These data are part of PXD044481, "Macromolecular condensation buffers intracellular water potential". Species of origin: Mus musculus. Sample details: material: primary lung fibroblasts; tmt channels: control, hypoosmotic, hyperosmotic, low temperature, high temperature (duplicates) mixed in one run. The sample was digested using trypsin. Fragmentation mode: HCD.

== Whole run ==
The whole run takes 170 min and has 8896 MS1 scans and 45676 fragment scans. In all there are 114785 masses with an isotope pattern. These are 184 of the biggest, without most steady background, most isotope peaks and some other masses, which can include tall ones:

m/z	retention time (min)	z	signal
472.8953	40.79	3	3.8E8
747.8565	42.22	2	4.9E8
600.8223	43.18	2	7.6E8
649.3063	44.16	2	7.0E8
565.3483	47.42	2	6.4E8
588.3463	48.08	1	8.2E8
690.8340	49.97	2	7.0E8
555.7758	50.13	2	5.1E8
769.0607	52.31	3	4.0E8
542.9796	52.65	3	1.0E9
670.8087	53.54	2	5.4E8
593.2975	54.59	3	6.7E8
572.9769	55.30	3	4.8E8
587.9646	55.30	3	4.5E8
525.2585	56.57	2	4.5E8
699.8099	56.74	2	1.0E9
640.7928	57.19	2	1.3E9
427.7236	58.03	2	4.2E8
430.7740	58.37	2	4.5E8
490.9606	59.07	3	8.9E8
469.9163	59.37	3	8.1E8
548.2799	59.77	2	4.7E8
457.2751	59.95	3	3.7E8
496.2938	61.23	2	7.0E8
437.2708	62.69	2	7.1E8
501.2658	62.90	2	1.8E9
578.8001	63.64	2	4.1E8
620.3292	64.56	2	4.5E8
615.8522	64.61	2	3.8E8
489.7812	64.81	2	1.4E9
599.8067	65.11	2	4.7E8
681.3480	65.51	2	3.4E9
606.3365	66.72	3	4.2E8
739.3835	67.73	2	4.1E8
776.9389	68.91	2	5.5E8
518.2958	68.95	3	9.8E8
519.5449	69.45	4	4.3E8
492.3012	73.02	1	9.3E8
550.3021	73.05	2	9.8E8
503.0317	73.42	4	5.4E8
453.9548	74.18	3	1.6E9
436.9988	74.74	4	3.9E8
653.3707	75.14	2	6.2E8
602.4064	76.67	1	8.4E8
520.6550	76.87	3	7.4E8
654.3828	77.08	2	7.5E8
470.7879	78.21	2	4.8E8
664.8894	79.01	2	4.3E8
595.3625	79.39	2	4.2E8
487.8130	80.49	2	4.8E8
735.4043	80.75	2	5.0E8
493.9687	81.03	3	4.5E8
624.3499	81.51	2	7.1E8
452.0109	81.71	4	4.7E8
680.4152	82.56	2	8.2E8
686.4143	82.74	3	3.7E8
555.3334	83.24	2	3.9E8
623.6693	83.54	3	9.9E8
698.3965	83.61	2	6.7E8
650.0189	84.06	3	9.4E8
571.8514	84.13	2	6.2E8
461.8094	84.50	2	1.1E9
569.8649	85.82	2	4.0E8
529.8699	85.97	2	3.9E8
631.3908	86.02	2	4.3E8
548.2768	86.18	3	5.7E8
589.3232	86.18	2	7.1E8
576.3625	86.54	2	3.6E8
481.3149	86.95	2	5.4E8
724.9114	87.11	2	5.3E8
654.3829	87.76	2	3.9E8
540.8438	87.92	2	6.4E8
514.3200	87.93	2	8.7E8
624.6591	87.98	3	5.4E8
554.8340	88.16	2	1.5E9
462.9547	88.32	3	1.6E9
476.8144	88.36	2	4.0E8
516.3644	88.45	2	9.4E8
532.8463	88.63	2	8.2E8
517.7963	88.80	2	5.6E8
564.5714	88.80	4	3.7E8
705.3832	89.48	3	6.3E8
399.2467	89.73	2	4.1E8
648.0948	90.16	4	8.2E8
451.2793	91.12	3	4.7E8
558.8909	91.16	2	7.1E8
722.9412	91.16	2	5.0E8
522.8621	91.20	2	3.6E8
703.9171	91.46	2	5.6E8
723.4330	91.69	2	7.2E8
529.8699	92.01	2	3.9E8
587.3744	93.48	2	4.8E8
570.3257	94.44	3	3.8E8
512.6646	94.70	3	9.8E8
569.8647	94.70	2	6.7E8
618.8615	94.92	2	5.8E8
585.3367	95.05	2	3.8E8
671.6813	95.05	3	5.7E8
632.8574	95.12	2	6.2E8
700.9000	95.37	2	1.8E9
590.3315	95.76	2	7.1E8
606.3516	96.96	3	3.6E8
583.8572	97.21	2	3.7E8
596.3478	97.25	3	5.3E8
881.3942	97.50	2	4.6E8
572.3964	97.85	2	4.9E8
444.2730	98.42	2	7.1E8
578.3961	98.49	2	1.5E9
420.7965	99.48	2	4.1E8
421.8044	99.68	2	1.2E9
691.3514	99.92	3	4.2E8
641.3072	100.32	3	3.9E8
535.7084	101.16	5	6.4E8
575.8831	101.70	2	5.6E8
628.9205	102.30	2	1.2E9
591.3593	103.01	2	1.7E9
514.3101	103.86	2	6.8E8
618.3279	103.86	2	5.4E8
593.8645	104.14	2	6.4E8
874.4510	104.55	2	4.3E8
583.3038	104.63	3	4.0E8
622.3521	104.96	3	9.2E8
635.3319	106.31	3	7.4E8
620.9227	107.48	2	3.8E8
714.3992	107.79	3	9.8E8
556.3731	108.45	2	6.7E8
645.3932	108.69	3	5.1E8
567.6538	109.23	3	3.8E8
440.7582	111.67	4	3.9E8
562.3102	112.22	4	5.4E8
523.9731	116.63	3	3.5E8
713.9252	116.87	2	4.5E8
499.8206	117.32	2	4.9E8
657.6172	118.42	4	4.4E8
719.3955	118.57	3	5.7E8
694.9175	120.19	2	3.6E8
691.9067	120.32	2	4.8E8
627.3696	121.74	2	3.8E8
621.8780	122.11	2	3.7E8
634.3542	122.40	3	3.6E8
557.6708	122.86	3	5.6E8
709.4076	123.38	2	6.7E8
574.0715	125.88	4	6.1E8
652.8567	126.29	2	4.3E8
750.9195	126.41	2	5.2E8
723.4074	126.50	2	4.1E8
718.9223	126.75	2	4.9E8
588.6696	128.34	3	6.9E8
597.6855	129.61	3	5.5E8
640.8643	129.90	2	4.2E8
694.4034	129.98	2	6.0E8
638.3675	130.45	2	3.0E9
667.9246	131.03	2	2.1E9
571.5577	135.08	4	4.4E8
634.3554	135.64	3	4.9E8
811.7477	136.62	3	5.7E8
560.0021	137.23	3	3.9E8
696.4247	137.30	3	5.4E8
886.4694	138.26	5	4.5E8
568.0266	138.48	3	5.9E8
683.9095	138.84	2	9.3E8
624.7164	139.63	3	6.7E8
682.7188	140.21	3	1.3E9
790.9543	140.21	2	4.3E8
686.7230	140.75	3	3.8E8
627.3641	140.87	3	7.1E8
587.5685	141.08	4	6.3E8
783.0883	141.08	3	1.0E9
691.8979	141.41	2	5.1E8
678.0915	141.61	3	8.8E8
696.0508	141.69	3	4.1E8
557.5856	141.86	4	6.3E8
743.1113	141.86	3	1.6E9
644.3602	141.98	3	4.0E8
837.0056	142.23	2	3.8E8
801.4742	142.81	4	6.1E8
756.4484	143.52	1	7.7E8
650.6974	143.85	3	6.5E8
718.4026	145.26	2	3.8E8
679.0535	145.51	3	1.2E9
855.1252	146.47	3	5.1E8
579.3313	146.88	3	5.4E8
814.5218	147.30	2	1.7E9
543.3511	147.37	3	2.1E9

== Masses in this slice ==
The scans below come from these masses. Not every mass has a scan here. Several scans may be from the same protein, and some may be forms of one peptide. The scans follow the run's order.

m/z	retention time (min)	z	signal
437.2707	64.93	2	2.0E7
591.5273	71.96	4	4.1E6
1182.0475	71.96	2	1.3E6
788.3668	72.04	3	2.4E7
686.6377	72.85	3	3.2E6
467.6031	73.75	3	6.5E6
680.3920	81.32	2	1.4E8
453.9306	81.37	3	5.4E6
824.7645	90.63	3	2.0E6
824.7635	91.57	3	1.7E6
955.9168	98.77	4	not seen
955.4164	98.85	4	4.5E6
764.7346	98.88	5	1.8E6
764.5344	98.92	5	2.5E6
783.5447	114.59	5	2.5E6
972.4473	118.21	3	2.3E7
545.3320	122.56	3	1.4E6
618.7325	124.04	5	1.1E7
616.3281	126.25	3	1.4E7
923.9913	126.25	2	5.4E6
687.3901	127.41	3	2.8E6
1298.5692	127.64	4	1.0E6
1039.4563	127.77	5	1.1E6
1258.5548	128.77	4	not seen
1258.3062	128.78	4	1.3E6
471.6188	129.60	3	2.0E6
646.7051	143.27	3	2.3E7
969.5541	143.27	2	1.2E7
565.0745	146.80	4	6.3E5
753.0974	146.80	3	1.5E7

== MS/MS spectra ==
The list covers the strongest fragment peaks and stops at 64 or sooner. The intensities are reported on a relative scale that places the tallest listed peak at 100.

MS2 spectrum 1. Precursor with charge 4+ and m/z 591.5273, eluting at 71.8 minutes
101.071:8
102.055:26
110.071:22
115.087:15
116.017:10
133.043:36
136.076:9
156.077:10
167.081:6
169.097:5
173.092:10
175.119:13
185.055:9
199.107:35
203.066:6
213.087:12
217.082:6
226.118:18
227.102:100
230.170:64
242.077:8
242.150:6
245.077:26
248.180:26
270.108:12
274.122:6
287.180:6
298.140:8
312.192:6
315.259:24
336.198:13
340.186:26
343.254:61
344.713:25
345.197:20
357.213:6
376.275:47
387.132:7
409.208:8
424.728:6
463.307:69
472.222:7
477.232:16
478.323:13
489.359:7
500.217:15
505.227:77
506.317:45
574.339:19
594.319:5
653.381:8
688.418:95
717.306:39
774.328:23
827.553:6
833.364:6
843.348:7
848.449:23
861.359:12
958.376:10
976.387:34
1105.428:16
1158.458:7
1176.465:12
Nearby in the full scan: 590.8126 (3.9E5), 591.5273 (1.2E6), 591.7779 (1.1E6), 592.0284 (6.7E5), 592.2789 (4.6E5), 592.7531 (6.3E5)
Fragment assignments:
ion	m/z
y1	376.275
y2	463.307
y4	688.418
y4++	344.713
y5	848.449
y5++	424.728
y8++	594.319
b1	345.197
b2	505.227
b4	717.306
b5	774.328
b6	861.359
b7	976.387
b8	1105.428
b9	1176.465
y3-NH3	574.339
y3-H2O++	287.180
y4-NH3++	336.198
b6-H2O	843.348
b7-H2O	958.376
b9-H2O	1158.458
a2	477.232
a6	833.364
AP internal	169.097
SD-H2O internal	185.055
PE-CO internal	199.107
SD internal	203.066
PD internal	213.087
DE-CO internal	217.082
PQ internal	226.118
PE internal	227.102
DE internal	245.077
PDG internal	270.108
IC(cam) internal	274.122
EAP internal	298.140
PEI internal	340.186
PEIC(cam) internal	500.217
imm Q	101.071
imm E	102.055
imm C(cam)	133.043
tag ion	230.170
Rank 1: (tmt)-DC(cam)PDGSDEAPEIC(cam)PQSK(tmt) (prob. 99%)
Source protein: Prolow-density lipoprotein receptor-related protein 1 (Lrp1, Q91ZX7)

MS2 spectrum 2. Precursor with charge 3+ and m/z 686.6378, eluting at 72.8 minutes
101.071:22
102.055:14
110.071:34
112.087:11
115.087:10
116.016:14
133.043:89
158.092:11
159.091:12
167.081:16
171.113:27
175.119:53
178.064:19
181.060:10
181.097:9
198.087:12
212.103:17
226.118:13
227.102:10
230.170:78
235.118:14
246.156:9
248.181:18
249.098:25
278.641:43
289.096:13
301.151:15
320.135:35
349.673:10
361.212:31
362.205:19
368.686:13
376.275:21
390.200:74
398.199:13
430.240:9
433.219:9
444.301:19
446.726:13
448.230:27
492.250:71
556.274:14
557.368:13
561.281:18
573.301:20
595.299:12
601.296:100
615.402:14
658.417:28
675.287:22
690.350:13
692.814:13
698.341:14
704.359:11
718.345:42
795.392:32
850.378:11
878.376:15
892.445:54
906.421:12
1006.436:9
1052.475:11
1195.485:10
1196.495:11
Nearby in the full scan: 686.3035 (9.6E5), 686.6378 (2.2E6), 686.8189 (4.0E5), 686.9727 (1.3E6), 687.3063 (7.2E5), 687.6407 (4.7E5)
Fragment assignments:
ion	m/z
y1	175.119
y4	430.240
y5	561.281
y6	698.341
y6++	349.673
y7	795.392
y7++	398.199
y8	892.445
y8++	446.726
y9	1052.475
b1	361.212
b2	492.250
b4	718.345
b5	878.376
b6	1006.436
y1-NH3	158.092
a4	690.350
a5	850.378
imm Q	101.071
imm E	102.055
imm H	110.071
imm R-NH3	112.087
imm C(cam)	133.043
tag ion	230.170
Rank 1: (tmt)-MMPEC(cam)QC(cam)PPHMTGPR (prob. 99%)
Source protein: Prolow-density lipoprotein receptor-related protein 1 (Lrp1, Q91ZX7)

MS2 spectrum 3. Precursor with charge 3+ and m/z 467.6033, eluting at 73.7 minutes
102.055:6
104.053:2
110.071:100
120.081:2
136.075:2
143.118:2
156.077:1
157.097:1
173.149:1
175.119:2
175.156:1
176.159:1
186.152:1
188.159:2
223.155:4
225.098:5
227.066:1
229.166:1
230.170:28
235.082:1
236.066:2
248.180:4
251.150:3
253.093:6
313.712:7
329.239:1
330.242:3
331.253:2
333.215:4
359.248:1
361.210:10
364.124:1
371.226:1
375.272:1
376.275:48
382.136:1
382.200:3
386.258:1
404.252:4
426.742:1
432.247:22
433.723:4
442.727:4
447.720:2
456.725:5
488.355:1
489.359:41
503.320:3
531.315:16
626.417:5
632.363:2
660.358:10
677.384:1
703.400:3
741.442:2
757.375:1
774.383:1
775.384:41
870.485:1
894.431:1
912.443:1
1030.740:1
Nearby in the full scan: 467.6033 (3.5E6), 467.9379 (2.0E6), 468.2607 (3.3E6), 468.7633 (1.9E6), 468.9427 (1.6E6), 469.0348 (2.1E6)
Fragment assignments:
ion	m/z
y1	376.275
y2	489.359
y3	626.417
y3++	313.712
y4	741.442
y4++	371.226
y5	870.485
b1	361.210
b2	432.247
b3	531.315
b4	660.358
b5	775.384
b6	912.443
b6++	456.725
y1-NH3	359.248
y5-H2O++	426.742
b5-H2O	757.375
b6-H2O	894.431
b6-H2O++	447.720
a1	333.215
a2	404.252
a3	503.320
a4	632.363
HL-CO internal	223.155
DH-CO internal	225.098
HL internal	251.150
DH internal	253.093
EDH-H2O internal	364.124
EDH internal	382.136
imm E	102.055
imm M	104.053
imm H	110.071
tag ion	230.170
Rank 1: (tmt)-MAVEDHLK(tmt) (prob. 99%)
Source protein: [F-actin]-monooxygenase MICAL3 (Mical3, Q8CJ19)

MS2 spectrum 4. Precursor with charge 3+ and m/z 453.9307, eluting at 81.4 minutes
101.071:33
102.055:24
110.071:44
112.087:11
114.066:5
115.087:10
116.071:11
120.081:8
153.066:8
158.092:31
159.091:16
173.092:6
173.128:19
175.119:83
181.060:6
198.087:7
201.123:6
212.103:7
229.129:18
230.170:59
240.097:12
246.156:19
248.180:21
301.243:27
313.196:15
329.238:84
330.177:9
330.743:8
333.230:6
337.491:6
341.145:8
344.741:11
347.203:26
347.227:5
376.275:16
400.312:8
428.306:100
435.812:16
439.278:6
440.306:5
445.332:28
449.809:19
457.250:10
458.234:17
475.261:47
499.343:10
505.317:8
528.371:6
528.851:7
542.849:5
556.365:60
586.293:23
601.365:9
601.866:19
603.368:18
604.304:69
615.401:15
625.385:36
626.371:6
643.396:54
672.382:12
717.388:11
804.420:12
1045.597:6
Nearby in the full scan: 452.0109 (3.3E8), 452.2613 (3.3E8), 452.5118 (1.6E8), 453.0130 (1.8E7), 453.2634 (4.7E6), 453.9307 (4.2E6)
Fragment assignments:
ion	m/z
y1	175.119
y2	246.156
y3	347.203
y4	475.261
y5	604.304
y6	717.388
y7	804.420
b1	329.238
b2	428.306
b3	556.365
b4	643.396
y1-NH3	158.092
y2-NH3	229.129
y3-NH3	330.177
y4-H2O	457.250
y4-NH3	458.234
y5-H2O	586.293
b4-H2O	625.385
b4-NH3	626.371
a1	301.243
a2	400.312
a3	528.371
a4	615.401
TA internal	173.092
SL-CO internal	173.128
SL internal	201.123
imm Q	101.071
imm E	102.055
imm R-NH3	112.087
tag ion	230.170
Rank 1: (tmt)-VVQSLEQTAR (prob. 99%)
Source protein: Translin (Tsn, Q62348)

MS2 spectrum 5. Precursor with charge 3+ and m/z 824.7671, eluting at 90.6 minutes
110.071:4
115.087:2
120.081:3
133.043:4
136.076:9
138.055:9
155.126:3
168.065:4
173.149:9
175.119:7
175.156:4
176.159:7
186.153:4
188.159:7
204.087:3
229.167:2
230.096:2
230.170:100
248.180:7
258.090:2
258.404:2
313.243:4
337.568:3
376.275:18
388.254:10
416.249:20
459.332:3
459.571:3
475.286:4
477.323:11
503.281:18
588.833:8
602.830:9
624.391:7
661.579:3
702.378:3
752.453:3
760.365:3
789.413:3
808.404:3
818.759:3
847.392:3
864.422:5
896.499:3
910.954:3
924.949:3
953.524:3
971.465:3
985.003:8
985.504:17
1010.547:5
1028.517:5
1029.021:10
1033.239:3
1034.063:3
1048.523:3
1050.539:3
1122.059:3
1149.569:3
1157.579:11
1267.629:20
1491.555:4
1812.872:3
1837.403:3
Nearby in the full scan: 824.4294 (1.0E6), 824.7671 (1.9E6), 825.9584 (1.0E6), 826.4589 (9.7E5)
Fragment assignments:
ion	m/z
y1	376.275
y2	477.323
y3	624.391
y4	752.453
y6	896.499
y7	953.524
y8	1010.547
y10	1267.629
y14++	985.003
y15++	1028.517
b1	416.249
b2	503.281
b4	760.365
b5	847.392
b6++	602.830
a1	388.254
a2	475.286
precursor-NH3+++	818.759
PC(cam)SK(tmt) internal	702.378
imm F	120.081
imm C(cam)	133.043
tag ion	230.170
y14++ 13C	985.504
y15++ 13C	1029.021
Rank 1: (tmt)-WSPC(cam)SK(tmt)PC(cam)GGGSQFTK(tmt) via the M+1 peak (prob. 99%)
Source protein: A disintegrin and metalloproteinase with thrombospondin motifs 2 (Adamts2, Q8C9W3)

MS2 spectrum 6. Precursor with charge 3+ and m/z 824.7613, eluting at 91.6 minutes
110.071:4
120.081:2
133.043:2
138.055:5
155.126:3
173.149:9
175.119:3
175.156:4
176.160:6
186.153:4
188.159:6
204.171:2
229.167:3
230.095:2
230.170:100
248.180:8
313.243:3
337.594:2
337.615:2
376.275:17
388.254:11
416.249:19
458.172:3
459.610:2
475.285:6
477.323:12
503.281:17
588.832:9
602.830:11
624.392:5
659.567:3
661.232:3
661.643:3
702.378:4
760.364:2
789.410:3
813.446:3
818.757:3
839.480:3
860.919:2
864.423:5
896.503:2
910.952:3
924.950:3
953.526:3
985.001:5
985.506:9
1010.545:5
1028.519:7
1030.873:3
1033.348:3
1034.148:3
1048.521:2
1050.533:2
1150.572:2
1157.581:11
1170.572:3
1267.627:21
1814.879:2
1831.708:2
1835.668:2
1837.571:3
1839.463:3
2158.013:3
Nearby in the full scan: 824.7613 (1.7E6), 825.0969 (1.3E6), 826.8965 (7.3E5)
Fragment assignments:
ion	m/z
y1	376.275
y2	477.323
y3	624.392
y5	839.480
y6	896.503
y7	953.526
y8	1010.545
y9	1170.572
y10	1267.627
y14++	985.001
y15++	1028.519
b1	416.249
b2	503.281
b4	760.364
b6++	602.830
a1	388.254
a2	475.285
precursor-NH3+++	818.757
PC(cam)SK(tmt) internal	702.378
imm F	120.081
imm C(cam)	133.043
tag ion	230.170
y14++ 13C	985.506
Rank 1: (tmt)-WSPC(cam)SK(tmt)PC(cam)GGGSQFTK(tmt) via the M+1 peak (prob. 99%)
Source protein: A disintegrin and metalloproteinase with thrombospondin motifs 2 (Adamts2, Q8C9W3)

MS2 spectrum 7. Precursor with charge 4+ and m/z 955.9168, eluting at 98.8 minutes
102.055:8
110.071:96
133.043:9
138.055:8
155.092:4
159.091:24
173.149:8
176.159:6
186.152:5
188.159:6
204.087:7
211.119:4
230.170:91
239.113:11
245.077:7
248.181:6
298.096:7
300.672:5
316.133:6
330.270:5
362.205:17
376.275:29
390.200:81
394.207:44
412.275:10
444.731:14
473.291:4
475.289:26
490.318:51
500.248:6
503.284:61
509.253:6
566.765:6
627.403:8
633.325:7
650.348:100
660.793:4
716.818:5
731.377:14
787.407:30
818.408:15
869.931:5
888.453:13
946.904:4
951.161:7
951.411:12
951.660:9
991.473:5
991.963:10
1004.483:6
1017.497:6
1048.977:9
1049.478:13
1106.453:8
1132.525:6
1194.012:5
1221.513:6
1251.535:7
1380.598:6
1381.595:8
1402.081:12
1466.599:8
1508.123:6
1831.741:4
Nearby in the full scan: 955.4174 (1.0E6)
Fragment assignments:
ion	m/z
y1	376.275
y2	490.318
y3	650.348
y4	787.407
y4++	394.207
y5	888.453
y5++	444.731
y6	1017.497
y6++	509.253
y7	1132.525
y7++	566.765
y10++	716.818
b1	390.200
b2	503.284
b4	731.377
b5	818.408
b6	1004.483
b9	1380.598
b13++	1048.977
y2-NH3	473.291
y3-NH3	633.325
y6-H2O++	500.248
a1	362.205
a2	475.289
TH-CO internal	211.119
TH internal	239.113
ED internal	245.077
HC(cam) internal	298.096
PMS internal	316.133
imm E	102.055
imm H	110.071
imm C(cam)	133.043
imm W	159.091
tag ion	230.170
b13++ 13C	1049.478
b9 13C	1381.595
Rank 1: (tmt)-C(cam)IPMSWTC(cam)DK(tmt)EDDC(cam)ENGEDETHC(cam)NK(tmt) via the M+3 peak (prob. 90%); alternatively (tmt)-C(cam)IPMSWTC(cam)DK(tmt)EDDC(cam)EN(deam)GEDETHC(cam)NK(tmt) via the M+2 peak (prob. 10%)
The 1 Da shift has two readings: isotope or deamidation.
Source protein: Prolow-density lipoprotein receptor-related protein 1 (Lrp1, Q91ZX7)

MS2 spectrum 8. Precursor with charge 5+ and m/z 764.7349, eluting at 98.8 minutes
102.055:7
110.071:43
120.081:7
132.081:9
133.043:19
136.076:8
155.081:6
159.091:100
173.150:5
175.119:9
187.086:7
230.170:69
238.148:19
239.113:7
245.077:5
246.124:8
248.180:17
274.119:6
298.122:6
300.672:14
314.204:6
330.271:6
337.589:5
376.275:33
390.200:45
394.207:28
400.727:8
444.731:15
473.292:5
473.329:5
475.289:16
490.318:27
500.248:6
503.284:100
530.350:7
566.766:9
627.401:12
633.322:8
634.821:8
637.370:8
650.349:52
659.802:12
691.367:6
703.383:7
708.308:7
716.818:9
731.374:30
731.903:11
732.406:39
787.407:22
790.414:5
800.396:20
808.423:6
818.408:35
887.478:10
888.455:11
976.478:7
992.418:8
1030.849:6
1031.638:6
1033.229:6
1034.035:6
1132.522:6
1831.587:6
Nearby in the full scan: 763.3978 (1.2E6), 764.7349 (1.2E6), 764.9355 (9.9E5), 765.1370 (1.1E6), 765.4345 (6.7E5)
Fragment assignments:
ion	m/z
y1	376.275
y2	490.318
y3	650.349
y4	787.407
y4++	394.207
y5	888.455
y5++	444.731
y7	1132.522
y7++	566.766
y9++	659.802
y10++	716.818
b1	390.200
b2	503.284
b4	731.374
b5	818.408
y2-NH3	473.292
y3-NH3	633.322
y6-H2O++	500.248
y10-NH3++	708.308
b5-H2O	800.396
a2	475.289
a4	703.383
a5	790.414
TH internal	239.113
ED internal	245.077
SW-CO internal	246.124
SW internal	274.119
imm E	102.055
imm H	110.071
imm C(cam)	133.043
imm W	159.091
tag ion	230.170
Rank 1: (tmt)-C(cam)IPMSWTC(cam)DK(tmt)EDDC(cam)ENGEDETHC(cam)NK(tmt) via the M+2 peak (prob. 90%); alternatively (tmt)-C(cam)IPMSWTC(cam)DK(tmt)EDDC(cam)EN(deam)GEDETHC(cam)NK(tmt) via the M+1 peak (prob. 5%)
The 1 Da shift has two readings: isotope or deamidation.
Source protein: Prolow-density lipoprotein receptor-related protein 1 (Lrp1, Q91ZX7)

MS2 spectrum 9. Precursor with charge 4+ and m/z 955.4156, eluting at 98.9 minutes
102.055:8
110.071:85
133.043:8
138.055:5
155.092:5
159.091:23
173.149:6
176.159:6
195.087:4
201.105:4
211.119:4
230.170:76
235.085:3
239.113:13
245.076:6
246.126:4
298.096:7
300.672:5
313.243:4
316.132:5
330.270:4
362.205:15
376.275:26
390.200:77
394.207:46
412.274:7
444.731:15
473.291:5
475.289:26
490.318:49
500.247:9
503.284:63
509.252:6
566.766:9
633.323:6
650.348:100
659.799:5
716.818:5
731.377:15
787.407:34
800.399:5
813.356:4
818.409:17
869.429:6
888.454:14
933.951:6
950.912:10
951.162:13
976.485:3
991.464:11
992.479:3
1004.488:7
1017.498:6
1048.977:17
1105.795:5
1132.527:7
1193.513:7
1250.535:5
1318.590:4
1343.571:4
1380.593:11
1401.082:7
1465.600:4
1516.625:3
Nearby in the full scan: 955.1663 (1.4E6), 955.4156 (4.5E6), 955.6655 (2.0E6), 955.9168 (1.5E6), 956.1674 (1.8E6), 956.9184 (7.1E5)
Fragment assignments:
ion	m/z
y1	376.275
y2	490.318
y3	650.348
y4	787.407
y4++	394.207
y5	888.454
y5++	444.731
y6	1017.498
y6++	509.252
y7	1132.527
y7++	566.766
y9	1318.590
y9++	659.799
y10++	716.818
y16+++	813.356
y23+++	1105.795
b1	390.200
b2	503.284
b4	731.377
b5	818.409
b6	1004.488
b9	1380.593
b10++	869.429
b11++	933.951
b12++	991.464
b13++	1048.977
b15++	1193.513
b16++	1250.535
b18++	1343.571
b19++	1401.082
b20++	1465.600
y2-NH3	473.291
y3-NH3	633.323
y6-H2O++	500.247
b5-H2O	800.399
a1	362.205
a2	475.289
precursor-NH3++++	950.912
TH-CO internal	211.119
TH internal	239.113
ED internal	245.076
HC(cam) internal	298.096
PMS internal	316.132
imm E	102.055
imm H	110.071
imm C(cam)	133.043
imm W	159.091
tag ion	230.170
precursor-NH3++++ 13C	951.162
Rank 1: (tmt)-C(cam)IPMSWTC(cam)DK(tmt)EDDC(cam)ENGEDETHC(cam)NK(tmt) via the M+1 peak (prob. 99%)
Source protein: Prolow-density lipoprotein receptor-related protein 1 (Lrp1, Q91ZX7)

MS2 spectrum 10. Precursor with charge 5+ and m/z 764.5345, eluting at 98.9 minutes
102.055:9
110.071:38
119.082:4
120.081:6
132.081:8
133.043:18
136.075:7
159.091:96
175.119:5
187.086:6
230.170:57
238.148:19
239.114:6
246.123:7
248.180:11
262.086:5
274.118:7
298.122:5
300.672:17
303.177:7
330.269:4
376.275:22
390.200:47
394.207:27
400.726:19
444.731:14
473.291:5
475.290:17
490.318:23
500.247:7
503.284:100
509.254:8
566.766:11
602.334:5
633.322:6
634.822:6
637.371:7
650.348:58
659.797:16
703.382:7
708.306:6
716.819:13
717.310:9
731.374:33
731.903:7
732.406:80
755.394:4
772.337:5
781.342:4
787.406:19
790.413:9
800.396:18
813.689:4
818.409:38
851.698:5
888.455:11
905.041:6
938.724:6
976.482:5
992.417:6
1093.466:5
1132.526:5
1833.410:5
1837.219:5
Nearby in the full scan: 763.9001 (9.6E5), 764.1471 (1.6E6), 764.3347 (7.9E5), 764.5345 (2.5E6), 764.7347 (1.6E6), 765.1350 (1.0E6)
Fragment assignments:
ion	m/z
y1	376.275
y2	490.318
y3	650.348
y4	787.406
y4++	394.207
y5	888.455
y5++	444.731
y6++	509.254
y7	1132.526
y7++	566.766
y9++	659.797
y10++	716.819
y11++	781.342
y17+++	851.698
y18+++	905.041
y19+++	938.724
b1	390.200
b2	503.284
b4	731.374
b5	818.409
y2-NH3	473.291
y3-NH3	633.322
y6-H2O++	500.247
y10-NH3++	708.306
y11-H2O++	772.337
b5-H2O	800.396
a2	475.290
a4	703.382
a5	790.413
TH internal	239.114
SW-CO internal	246.123
TC(cam) internal	262.086
SW internal	274.118
DK(tmt)E internal	602.334
imm E	102.055
imm H	110.071
imm C(cam)	133.043
imm W	159.091
tag ion	230.170
Rank 1: (tmt)-C(cam)IPMSWTC(cam)DK(tmt)EDDC(cam)ENGEDETHC(cam)NK(tmt) via the M+1 peak (prob. 90%); alternatively (tmt)-C(cam)IPMSWTC(cam)DK(tmt)EDDC(cam)EN(deam)GEDETHC(cam)NK(tmt) (prob. 5%)
The 1 Da shift has two readings: isotope or deamidation.
Source protein: Prolow-density lipoprotein receptor-related protein 1 (Lrp1, Q91ZX7)

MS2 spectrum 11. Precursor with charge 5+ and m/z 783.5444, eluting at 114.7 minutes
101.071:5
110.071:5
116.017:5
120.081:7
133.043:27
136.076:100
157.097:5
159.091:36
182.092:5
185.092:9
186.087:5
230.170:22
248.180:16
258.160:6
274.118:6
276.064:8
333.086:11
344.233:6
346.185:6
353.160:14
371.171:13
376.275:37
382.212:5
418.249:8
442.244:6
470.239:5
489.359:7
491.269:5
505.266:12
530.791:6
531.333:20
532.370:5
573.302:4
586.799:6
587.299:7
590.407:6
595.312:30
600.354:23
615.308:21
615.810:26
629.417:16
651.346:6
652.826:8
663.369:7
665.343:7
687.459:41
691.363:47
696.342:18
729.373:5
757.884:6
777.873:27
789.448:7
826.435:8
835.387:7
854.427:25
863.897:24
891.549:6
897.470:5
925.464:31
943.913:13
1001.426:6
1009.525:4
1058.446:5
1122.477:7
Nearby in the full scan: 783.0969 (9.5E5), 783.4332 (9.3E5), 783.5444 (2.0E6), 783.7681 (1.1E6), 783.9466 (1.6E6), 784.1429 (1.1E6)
Fragment assignments:
ion	m/z
y1	376.275
y3	532.370
y4	629.417
y5	789.448
y7++	530.791
y8++	595.312
y9++	652.826
y10++	696.342
y11++	777.873
y12++	835.387
y13++	863.897
y14++	943.913
y15++	1001.426
y16++	1058.446
y18++	1122.477
b2	418.249
b3	531.333
b4	691.363
b5	854.427
b6	925.464
y8-NH3++	586.799
a4	663.369
a5	826.435
a6	897.470
GV internal	157.097
PS internal	185.092
AN internal	186.087
SW internal	274.118
C(cam)D internal	276.064
C(cam)DG internal	333.086
PSW-H2O internal	353.160
PSW internal	371.171
PSWV internal	470.239
imm C(cam)	133.043
imm Y	136.076
imm W	159.091
tag ion	230.170
y8-NH3++ 13C	587.299
Rank 1: (tmt)-TSLC(cam)YAPSWVC(cam)DGANDC(cam)GDYSDERDC(cam)PGVK(tmt) via the M+1 peak (prob. 99%)
Source protein: Prolow-density lipoprotein receptor-related protein 1 (Lrp1, Q91ZX7)

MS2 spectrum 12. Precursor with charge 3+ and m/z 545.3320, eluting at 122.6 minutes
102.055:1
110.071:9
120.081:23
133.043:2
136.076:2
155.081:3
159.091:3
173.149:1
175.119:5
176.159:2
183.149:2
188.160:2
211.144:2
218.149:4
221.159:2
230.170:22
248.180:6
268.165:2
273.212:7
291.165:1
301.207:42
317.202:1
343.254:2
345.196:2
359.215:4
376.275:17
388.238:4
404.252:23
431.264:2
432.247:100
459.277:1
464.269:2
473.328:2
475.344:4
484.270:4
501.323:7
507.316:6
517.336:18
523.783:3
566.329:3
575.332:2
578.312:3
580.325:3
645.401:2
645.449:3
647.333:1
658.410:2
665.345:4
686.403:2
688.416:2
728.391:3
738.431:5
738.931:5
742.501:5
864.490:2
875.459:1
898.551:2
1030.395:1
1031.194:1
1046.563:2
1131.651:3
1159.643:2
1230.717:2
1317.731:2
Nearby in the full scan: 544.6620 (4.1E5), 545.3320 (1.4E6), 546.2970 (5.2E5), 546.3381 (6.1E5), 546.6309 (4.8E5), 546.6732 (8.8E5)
Fragment assignments:
ion	m/z
y1	376.275
y2	475.344
y4	645.449
y5	742.501
y9++	645.401
b1	345.196
b7	1046.563
b7++	523.783
b8	1159.643
b8++	580.325
b2-NH3	484.270
b3-NH3++	291.165
b4-NH3	728.391
b5-NH3	875.459
a1	317.202
a8	1131.651
imm F	120.081
tag ion	230.170
Rank 1: (tmt)-DRPFFPGLVK(tmt) (prob. 99%)
Source protein: Nucleoside diphosphate kinase B (Nme2, Q01768)

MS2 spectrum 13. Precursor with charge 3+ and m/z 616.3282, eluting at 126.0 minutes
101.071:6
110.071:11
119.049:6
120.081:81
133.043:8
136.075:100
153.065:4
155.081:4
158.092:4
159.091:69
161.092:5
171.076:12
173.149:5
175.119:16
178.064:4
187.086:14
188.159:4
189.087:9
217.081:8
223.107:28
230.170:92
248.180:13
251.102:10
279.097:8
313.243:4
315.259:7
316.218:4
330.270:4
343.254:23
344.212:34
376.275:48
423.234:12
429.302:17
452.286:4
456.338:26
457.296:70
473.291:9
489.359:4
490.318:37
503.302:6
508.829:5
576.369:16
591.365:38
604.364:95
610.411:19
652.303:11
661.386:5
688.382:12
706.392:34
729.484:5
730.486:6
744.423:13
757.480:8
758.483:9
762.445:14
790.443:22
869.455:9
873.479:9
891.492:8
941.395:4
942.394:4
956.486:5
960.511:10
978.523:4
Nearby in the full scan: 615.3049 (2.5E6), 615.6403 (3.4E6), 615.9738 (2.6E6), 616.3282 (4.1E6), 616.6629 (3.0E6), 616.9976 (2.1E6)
Fragment assignments:
ion	m/z
y1	376.275
y2	490.318
y3	591.365
y4	706.392
y5	869.455
y6	956.486
b1	344.212
b2	457.296
b3	604.364
b4	790.443
b5	891.492
b6	978.523
y2-NH3	473.291
y4-H2O	688.382
b5-H2O	873.479
b6-H2O	960.511
a1	316.218
a2	429.302
a3	576.369
a4	762.445
TS-CO internal	161.092
TS-H2O internal	171.076
TS internal	189.087
DT internal	217.081
SY-CO internal	223.107
SY internal	251.102
YD internal	279.097
imm F	120.081
imm Y	136.075
imm W	159.091
tag ion	230.170
Rank 1: (tmt)-NLFWTSYDTNK(tmt) (prob. 99%)
Source protein: Prolow-density lipoprotein receptor-related protein 1 (Lrp1, Q91ZX7)
Looks chimeric with: (tmt)-IIPGFM(ox)C(cam)QGGDFTR, charge 3, m/z 615.31; its peaks: y1 175.119, y3 423.234, b2 456.338, b4 610.411, y6 652.303, b5 757.480

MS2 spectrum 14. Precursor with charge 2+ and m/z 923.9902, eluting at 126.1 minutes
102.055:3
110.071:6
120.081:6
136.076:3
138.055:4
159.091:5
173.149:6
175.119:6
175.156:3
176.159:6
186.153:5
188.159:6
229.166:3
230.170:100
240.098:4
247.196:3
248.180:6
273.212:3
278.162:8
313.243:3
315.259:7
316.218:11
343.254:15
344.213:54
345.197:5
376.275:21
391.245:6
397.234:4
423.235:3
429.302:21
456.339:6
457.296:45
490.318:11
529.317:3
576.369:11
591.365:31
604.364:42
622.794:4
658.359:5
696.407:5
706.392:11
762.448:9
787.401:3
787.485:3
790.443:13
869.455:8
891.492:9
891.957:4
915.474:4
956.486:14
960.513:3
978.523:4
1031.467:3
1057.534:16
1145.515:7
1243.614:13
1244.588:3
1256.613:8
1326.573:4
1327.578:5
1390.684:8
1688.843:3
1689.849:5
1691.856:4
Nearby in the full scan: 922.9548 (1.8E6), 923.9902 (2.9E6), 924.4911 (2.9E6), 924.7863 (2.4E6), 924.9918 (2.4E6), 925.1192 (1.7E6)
Same neutral mass as scan 13, at another charge and at about the same time. The peaks in common include that scan's b5, b6, y1, y2, y3, y4, y5 and y6.
Fragment assignments:
ion	m/z
y1	376.275
y2	490.318
y3	591.365
y4	706.392
y5	869.455
y6	956.486
y7	1057.534
y8	1243.614
y9	1390.684
b1	344.213
b2	457.296
b3	604.364
b4	790.443
b5	891.492
b6	978.523
b8	1256.613
b6-H2O	960.513
a1	316.218
a2	429.302
a3	576.369
a4	762.448
precursor-NH3++	915.474
imm F	120.081
imm Y	136.076
imm W	159.091
tag ion	230.170
Rank 1: (tmt)-NLFWTSYDTNK(tmt) (prob. 99%)
Source protein: Prolow-density lipoprotein receptor-related protein 1 (Lrp1, Q91ZX7)

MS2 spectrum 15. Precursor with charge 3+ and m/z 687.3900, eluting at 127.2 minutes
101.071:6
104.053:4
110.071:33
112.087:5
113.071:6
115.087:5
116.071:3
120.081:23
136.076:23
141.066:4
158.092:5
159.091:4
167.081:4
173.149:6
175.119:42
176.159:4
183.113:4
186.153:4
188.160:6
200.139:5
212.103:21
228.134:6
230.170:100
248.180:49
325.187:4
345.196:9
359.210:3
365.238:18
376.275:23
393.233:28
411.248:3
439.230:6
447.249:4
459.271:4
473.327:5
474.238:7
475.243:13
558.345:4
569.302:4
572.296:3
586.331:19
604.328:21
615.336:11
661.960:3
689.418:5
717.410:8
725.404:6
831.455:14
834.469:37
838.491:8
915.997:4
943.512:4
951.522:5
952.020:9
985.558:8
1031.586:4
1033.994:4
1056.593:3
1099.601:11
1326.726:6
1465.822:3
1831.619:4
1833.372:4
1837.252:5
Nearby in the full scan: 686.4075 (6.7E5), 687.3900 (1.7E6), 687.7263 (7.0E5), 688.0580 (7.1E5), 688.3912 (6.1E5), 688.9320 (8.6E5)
Fragment assignments:
ion	m/z
y1	175.119
y5	586.331
y14++	834.469
b1	393.233
b3	604.328
b4	717.410
b5	831.455
y1-NH3	158.092
y5-NH3	569.302
y6-NH3	725.404
y7-NH3	838.491
y8-NH3	985.558
y9-NH3	1099.601
y11-NH3	1326.726
a1	365.238
a4	689.418
PNI internal	325.187
PNIN internal	439.230
imm Q	101.071
imm R-NH3	112.087
imm F	120.081
imm Y	136.076
tag ion	230.170
Rank 1: (tmt)-YPNININFLRPSQVR (prob. 90%)
Source protein: [F-actin]-monooxygenase MICAL3 (Mical3, Q8CJ19)

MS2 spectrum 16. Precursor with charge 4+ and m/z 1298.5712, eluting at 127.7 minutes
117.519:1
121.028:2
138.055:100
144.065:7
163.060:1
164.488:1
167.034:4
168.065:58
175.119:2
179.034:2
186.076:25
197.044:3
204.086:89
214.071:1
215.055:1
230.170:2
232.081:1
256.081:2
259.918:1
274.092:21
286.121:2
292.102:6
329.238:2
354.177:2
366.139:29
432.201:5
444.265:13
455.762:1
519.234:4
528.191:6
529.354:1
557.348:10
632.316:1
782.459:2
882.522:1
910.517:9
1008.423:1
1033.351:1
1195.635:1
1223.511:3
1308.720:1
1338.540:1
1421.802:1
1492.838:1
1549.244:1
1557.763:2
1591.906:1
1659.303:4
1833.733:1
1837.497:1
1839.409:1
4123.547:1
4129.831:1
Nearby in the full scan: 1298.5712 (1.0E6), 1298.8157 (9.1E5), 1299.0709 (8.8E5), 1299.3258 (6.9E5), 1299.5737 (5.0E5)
Fragment assignments: none made
Rank 1: no confident match

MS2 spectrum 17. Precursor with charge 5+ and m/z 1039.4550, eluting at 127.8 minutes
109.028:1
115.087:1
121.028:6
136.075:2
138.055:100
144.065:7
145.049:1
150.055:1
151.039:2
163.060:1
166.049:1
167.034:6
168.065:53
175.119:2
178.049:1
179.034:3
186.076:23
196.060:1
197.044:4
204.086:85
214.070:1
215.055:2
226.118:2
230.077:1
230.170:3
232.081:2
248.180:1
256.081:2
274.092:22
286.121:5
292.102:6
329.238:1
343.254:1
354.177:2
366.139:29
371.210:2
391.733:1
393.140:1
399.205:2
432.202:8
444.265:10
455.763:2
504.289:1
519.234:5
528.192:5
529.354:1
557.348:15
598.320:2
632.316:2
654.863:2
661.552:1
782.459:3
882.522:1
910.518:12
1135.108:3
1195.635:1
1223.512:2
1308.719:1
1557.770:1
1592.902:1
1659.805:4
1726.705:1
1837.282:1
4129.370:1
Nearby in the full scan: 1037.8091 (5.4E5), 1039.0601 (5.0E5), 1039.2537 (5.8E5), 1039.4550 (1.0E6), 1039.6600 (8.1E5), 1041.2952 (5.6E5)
Fragment assignments: none made
Rank 1: not identified

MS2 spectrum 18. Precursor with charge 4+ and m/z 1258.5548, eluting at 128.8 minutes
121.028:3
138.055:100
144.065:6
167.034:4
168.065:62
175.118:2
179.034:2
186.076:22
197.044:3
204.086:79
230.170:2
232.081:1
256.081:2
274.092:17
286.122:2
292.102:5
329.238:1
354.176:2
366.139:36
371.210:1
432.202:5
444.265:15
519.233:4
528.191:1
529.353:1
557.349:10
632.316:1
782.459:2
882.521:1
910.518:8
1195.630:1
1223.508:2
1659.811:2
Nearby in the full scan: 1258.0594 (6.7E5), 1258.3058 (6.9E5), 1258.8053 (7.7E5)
Fragment assignments: none made
Rank 1: unidentified

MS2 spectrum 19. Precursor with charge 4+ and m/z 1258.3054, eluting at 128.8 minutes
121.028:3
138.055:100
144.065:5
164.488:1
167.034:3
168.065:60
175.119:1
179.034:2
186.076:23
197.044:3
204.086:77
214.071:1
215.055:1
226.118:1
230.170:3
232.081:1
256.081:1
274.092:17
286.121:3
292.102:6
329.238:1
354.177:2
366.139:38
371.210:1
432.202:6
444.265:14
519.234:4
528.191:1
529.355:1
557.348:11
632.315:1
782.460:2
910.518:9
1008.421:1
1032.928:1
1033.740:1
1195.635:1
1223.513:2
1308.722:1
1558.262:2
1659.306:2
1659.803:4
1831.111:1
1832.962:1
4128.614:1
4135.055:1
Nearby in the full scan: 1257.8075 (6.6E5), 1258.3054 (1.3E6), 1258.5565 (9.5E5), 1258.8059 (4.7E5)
Fragment assignments: none made
Rank 1: none found

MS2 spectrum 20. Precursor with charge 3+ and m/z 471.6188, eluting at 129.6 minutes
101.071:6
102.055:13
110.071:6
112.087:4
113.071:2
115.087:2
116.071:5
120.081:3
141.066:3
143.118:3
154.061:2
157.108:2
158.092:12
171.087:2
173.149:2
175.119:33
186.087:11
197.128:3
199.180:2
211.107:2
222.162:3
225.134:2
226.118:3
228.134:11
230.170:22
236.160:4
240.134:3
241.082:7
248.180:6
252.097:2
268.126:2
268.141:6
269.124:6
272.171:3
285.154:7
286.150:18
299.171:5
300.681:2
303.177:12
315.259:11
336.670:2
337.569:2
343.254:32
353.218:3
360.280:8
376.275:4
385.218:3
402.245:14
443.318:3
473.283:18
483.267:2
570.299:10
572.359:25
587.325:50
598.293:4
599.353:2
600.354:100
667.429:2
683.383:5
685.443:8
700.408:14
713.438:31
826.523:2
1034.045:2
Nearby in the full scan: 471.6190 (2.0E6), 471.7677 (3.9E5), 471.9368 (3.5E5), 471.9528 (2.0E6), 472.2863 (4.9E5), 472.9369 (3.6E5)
Fragment assignments:
ion	m/z
y1	175.119
y2	303.177
y3	402.245
y4	473.283
y5	587.325
y6	700.408
b1	343.254
b3	600.354
b4	713.438
b5	826.523
y1-H2O	157.108
y1-NH3	158.092
y2-NH3	286.150
y3-NH3	385.218
y5-NH3	570.299
y6-NH3	683.383
a1	315.259
a2	443.318
a3	572.359
a4	685.443
NA internal	186.087
IN internal	228.134
NAV internal	285.154
INA internal	299.171
imm Q	101.071
imm E	102.055
imm R-NH3	112.087
tag ion	230.170
Rank 1: (tmt)-IQELINAVQR (prob. 99%)
Source protein: A disintegrin and metalloproteinase with thrombospondin motifs 2 (Adamts2, Q8C9W3)

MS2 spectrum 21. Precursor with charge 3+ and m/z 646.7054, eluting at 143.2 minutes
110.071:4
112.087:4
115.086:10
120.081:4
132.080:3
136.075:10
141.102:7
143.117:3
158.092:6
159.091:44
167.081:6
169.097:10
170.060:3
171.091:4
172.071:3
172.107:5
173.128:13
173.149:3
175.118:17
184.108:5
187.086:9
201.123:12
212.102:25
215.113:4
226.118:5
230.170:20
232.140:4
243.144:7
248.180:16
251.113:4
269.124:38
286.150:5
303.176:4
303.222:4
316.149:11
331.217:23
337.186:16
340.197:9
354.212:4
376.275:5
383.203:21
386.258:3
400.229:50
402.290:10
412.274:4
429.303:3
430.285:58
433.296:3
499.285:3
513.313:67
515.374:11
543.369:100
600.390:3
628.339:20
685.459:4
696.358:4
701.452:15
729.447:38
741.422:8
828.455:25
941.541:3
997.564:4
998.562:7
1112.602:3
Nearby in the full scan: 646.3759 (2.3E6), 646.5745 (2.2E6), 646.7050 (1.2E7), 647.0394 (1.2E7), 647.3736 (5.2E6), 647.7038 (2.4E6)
Fragment assignments:
ion	m/z
y1	175.118
y2	232.140
y3	303.176
y4	400.229
y5	513.313
y6	628.339
y7	741.422
y8	828.455
y9	941.541
y10	998.562
y11	1112.602
b1	331.217
b2	430.285
b3	543.369
b4	729.447
b7	997.564
y1-NH3	158.092
y2-NH3	215.113
y3-NH3	286.150
y4-NH3	383.203
b2-H2O	412.274
a1	303.222
a2	402.290
a3	515.374
a4	701.452
PA-CO internal	141.102
PA internal	169.097
NG internal	172.071
LS-CO internal	173.128
PN-CO internal	184.108
LS internal	201.123
PN internal	212.102
PAG internal	226.118
PNG internal	269.124
SLD internal	316.149
imm R-NH3	112.087
imm W	159.091
tag ion	230.170
Rank 1: (tmt)-TVLWPNGLSLDIPAGR (prob. 99%)
Source protein: Prolow-density lipoprotein receptor-related protein 1 (Lrp1, Q91ZX7)

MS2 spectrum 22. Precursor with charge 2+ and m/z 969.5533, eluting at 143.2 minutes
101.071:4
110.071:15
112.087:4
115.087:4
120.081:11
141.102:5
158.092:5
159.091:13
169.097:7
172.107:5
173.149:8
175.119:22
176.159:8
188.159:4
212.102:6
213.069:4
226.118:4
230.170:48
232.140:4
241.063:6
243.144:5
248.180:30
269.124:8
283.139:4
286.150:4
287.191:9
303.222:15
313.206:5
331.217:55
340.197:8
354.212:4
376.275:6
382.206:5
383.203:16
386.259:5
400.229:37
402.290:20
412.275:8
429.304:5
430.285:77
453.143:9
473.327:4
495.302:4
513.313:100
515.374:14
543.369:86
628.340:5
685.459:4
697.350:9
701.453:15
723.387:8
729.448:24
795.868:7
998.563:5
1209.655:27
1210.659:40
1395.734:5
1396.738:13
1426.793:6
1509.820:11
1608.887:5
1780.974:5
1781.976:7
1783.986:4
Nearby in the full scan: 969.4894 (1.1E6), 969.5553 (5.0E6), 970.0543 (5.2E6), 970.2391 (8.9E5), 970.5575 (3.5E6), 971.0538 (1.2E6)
Same neutral mass as scan 21, at another charge and at about the same time. Shared peaks include that scan's b3, b4, y1, y2, y4, y5, y6 and y10.
Fragment assignments:
ion	m/z
y1	175.119
y2	232.140
y4	400.229
y5	513.313
y6	628.340
y10	998.563
y12	1209.655
y13	1395.734
b1	331.217
b2	430.285
b3	543.369
b4	729.448
y1-NH3	158.092
y3-NH3	286.150
y4-NH3	383.203
b2-H2O	412.275
a1	303.222
a2	402.290
a3	515.374
a4	701.453
PA-CO internal	141.102
PA internal	169.097
PN internal	212.102
PAG internal	226.118
PNG internal	269.124
PNGL internal	382.206
imm R-NH3	112.087
imm W	159.091
tag ion	230.170
Rank 1: (tmt)-TVLWPNGLSLDIPAGR (prob. 99%)
Source protein: Prolow-density lipoprotein receptor-related protein 1 (Lrp1, Q91ZX7)

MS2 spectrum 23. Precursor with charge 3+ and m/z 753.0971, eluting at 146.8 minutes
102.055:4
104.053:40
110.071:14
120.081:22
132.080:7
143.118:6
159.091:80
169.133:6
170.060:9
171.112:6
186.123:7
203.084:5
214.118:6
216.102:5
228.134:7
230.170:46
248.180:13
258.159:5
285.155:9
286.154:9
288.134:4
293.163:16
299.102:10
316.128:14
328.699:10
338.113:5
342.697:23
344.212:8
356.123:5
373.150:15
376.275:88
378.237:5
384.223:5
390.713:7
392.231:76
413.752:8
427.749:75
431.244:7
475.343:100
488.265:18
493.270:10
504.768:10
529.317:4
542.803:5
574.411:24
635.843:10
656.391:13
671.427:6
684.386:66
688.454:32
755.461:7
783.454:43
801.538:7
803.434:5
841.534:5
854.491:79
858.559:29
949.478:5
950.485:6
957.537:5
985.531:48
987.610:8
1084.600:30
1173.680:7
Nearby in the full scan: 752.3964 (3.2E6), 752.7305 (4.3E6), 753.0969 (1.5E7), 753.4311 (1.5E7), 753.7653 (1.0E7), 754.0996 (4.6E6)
Fragment assignments:
ion	m/z
y1	376.275
y2	475.343
y3	574.411
y4	688.454
y5	801.538
y6	858.559
y7	987.610
y8	1173.680
y16++	957.537
b1	344.212
b2	431.244
b3	488.265
b5	684.386
b6	783.454
b7	854.491
b8	985.531
b9	1084.600
y4-NH3	671.427
y6-NH3	841.534
a5	656.391
a6	755.461
VA-CO internal	143.118
VA internal	171.112
NV-CO internal	186.123
AM internal	203.084
NV internal	214.118
LN internal	228.134
VW-CO internal	258.159
GLN internal	285.155
VW internal	286.154
WE-CO internal	288.134
WE internal	316.128
WEG internal	373.150
GLNV internal	384.223
imm E	102.055
imm M	104.053
imm W	159.091
tag ion	230.170
Rank 1: (tmt)-NSGPVVAMVWEGLNVVK(tmt) (prob. 99%)
Source protein: Nucleoside diphosphate kinase B (Nme2, Q01768)

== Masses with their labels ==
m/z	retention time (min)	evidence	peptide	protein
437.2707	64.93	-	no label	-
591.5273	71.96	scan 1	(tmt)-DC(cam)PDGSDEAPEIC(cam)PQSK(tmt)	Lrp1
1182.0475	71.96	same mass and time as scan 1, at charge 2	(tmt)-DC(cam)PDGSDEAPEIC(cam)PQSK(tmt)	Lrp1
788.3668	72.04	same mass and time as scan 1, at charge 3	(tmt)-DC(cam)PDGSDEAPEIC(cam)PQSK(tmt)	Lrp1
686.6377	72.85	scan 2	(tmt)-MMPEC(cam)QC(cam)PPHMTGPR	Lrp1
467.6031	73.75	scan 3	(tmt)-MAVEDHLK(tmt)	Mical3
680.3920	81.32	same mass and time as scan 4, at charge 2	(tmt)-VVQSLEQTAR	Tsn
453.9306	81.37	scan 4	(tmt)-VVQSLEQTAR	Tsn
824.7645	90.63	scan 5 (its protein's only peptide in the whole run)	(tmt)-WSPC(cam)SK(tmt)PC(cam)GGGSQFTK(tmt) via the M+1 peak	Adamts2 (rests on one peptide)
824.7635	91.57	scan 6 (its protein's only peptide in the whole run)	(tmt)-WSPC(cam)SK(tmt)PC(cam)GGGSQFTK(tmt) via the M+1 peak	Adamts2 (rests on one peptide)
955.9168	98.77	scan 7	(tmt)-C(cam)IPMSWTC(cam)DK(tmt)EDDC(cam)ENGEDETHC(cam)NK(tmt) via the M+3 peak	Lrp1
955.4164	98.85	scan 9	(tmt)-C(cam)IPMSWTC(cam)DK(tmt)EDDC(cam)ENGEDETHC(cam)NK(tmt) via the M+1 peak	Lrp1
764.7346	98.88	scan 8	(tmt)-C(cam)IPMSWTC(cam)DK(tmt)EDDC(cam)ENGEDETHC(cam)NK(tmt) via the M+2 peak	Lrp1
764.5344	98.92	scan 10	(tmt)-C(cam)IPMSWTC(cam)DK(tmt)EDDC(cam)ENGEDETHC(cam)NK(tmt) via the M+1 peak	Lrp1
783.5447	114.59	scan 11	(tmt)-TSLC(cam)YAPSWVC(cam)DGANDC(cam)GDYSDERDC(cam)PGVK(tmt) via the M+1 peak	Lrp1
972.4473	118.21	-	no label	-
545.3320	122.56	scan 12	(tmt)-DRPFFPGLVK(tmt)	Nme2
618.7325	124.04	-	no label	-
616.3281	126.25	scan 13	(tmt)-NLFWTSYDTNK(tmt)	Lrp1
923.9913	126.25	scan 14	(tmt)-NLFWTSYDTNK(tmt)	Lrp1
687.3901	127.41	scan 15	(tmt)-YPNININFLRPSQVR	Mical3
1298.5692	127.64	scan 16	no label	-
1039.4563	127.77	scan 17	no label	-
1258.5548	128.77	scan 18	no label	-
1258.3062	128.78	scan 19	no label	-
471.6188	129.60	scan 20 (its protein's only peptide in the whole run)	(tmt)-IQELINAVQR	Adamts2 (rests on one peptide)
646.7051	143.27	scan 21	(tmt)-TVLWPNGLSLDIPAGR	Lrp1
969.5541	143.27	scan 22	(tmt)-TVLWPNGLSLDIPAGR	Lrp1
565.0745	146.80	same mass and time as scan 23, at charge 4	(tmt)-NSGPVVAMVWEGLNVVK(tmt)	Nme2
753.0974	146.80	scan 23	(tmt)-NSGPVVAMVWEGLNVVK(tmt)	Nme2

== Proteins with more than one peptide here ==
- Scans 1, 2, 7, 8, 9, 10, 11, 13, 14, 21 and 22: 6 peptides of Prolow-density lipoprotein receptor-related protein 1 (Lrp1, Q91ZX7). These scans cover residues 53-69, 698-713, 1672-1682, 2664-2693, 2709-2733 and 4394-4408 of its 4545 residues.
- Scans 3 and 15: 2 peptides of [F-actin]-monooxygenase MICAL3 (Mical3, Q8CJ19). These scans cover residues 471-485 and 1929-1936 of its 1993 residues.
- Scans 5, 6 and 20: 2 peptides of A disintegrin and metalloproteinase with thrombospondin motifs 2 (Adamts2, Q8C9W3). These scans cover residues 864-879 and 1197-1206 of its 1213 residues.
- Scans 12 and 23: 2 peptides of Nucleoside diphosphate kinase B (Nme2, Q01768). These scans cover residues 57-66 and 69-85 of its 152 residues.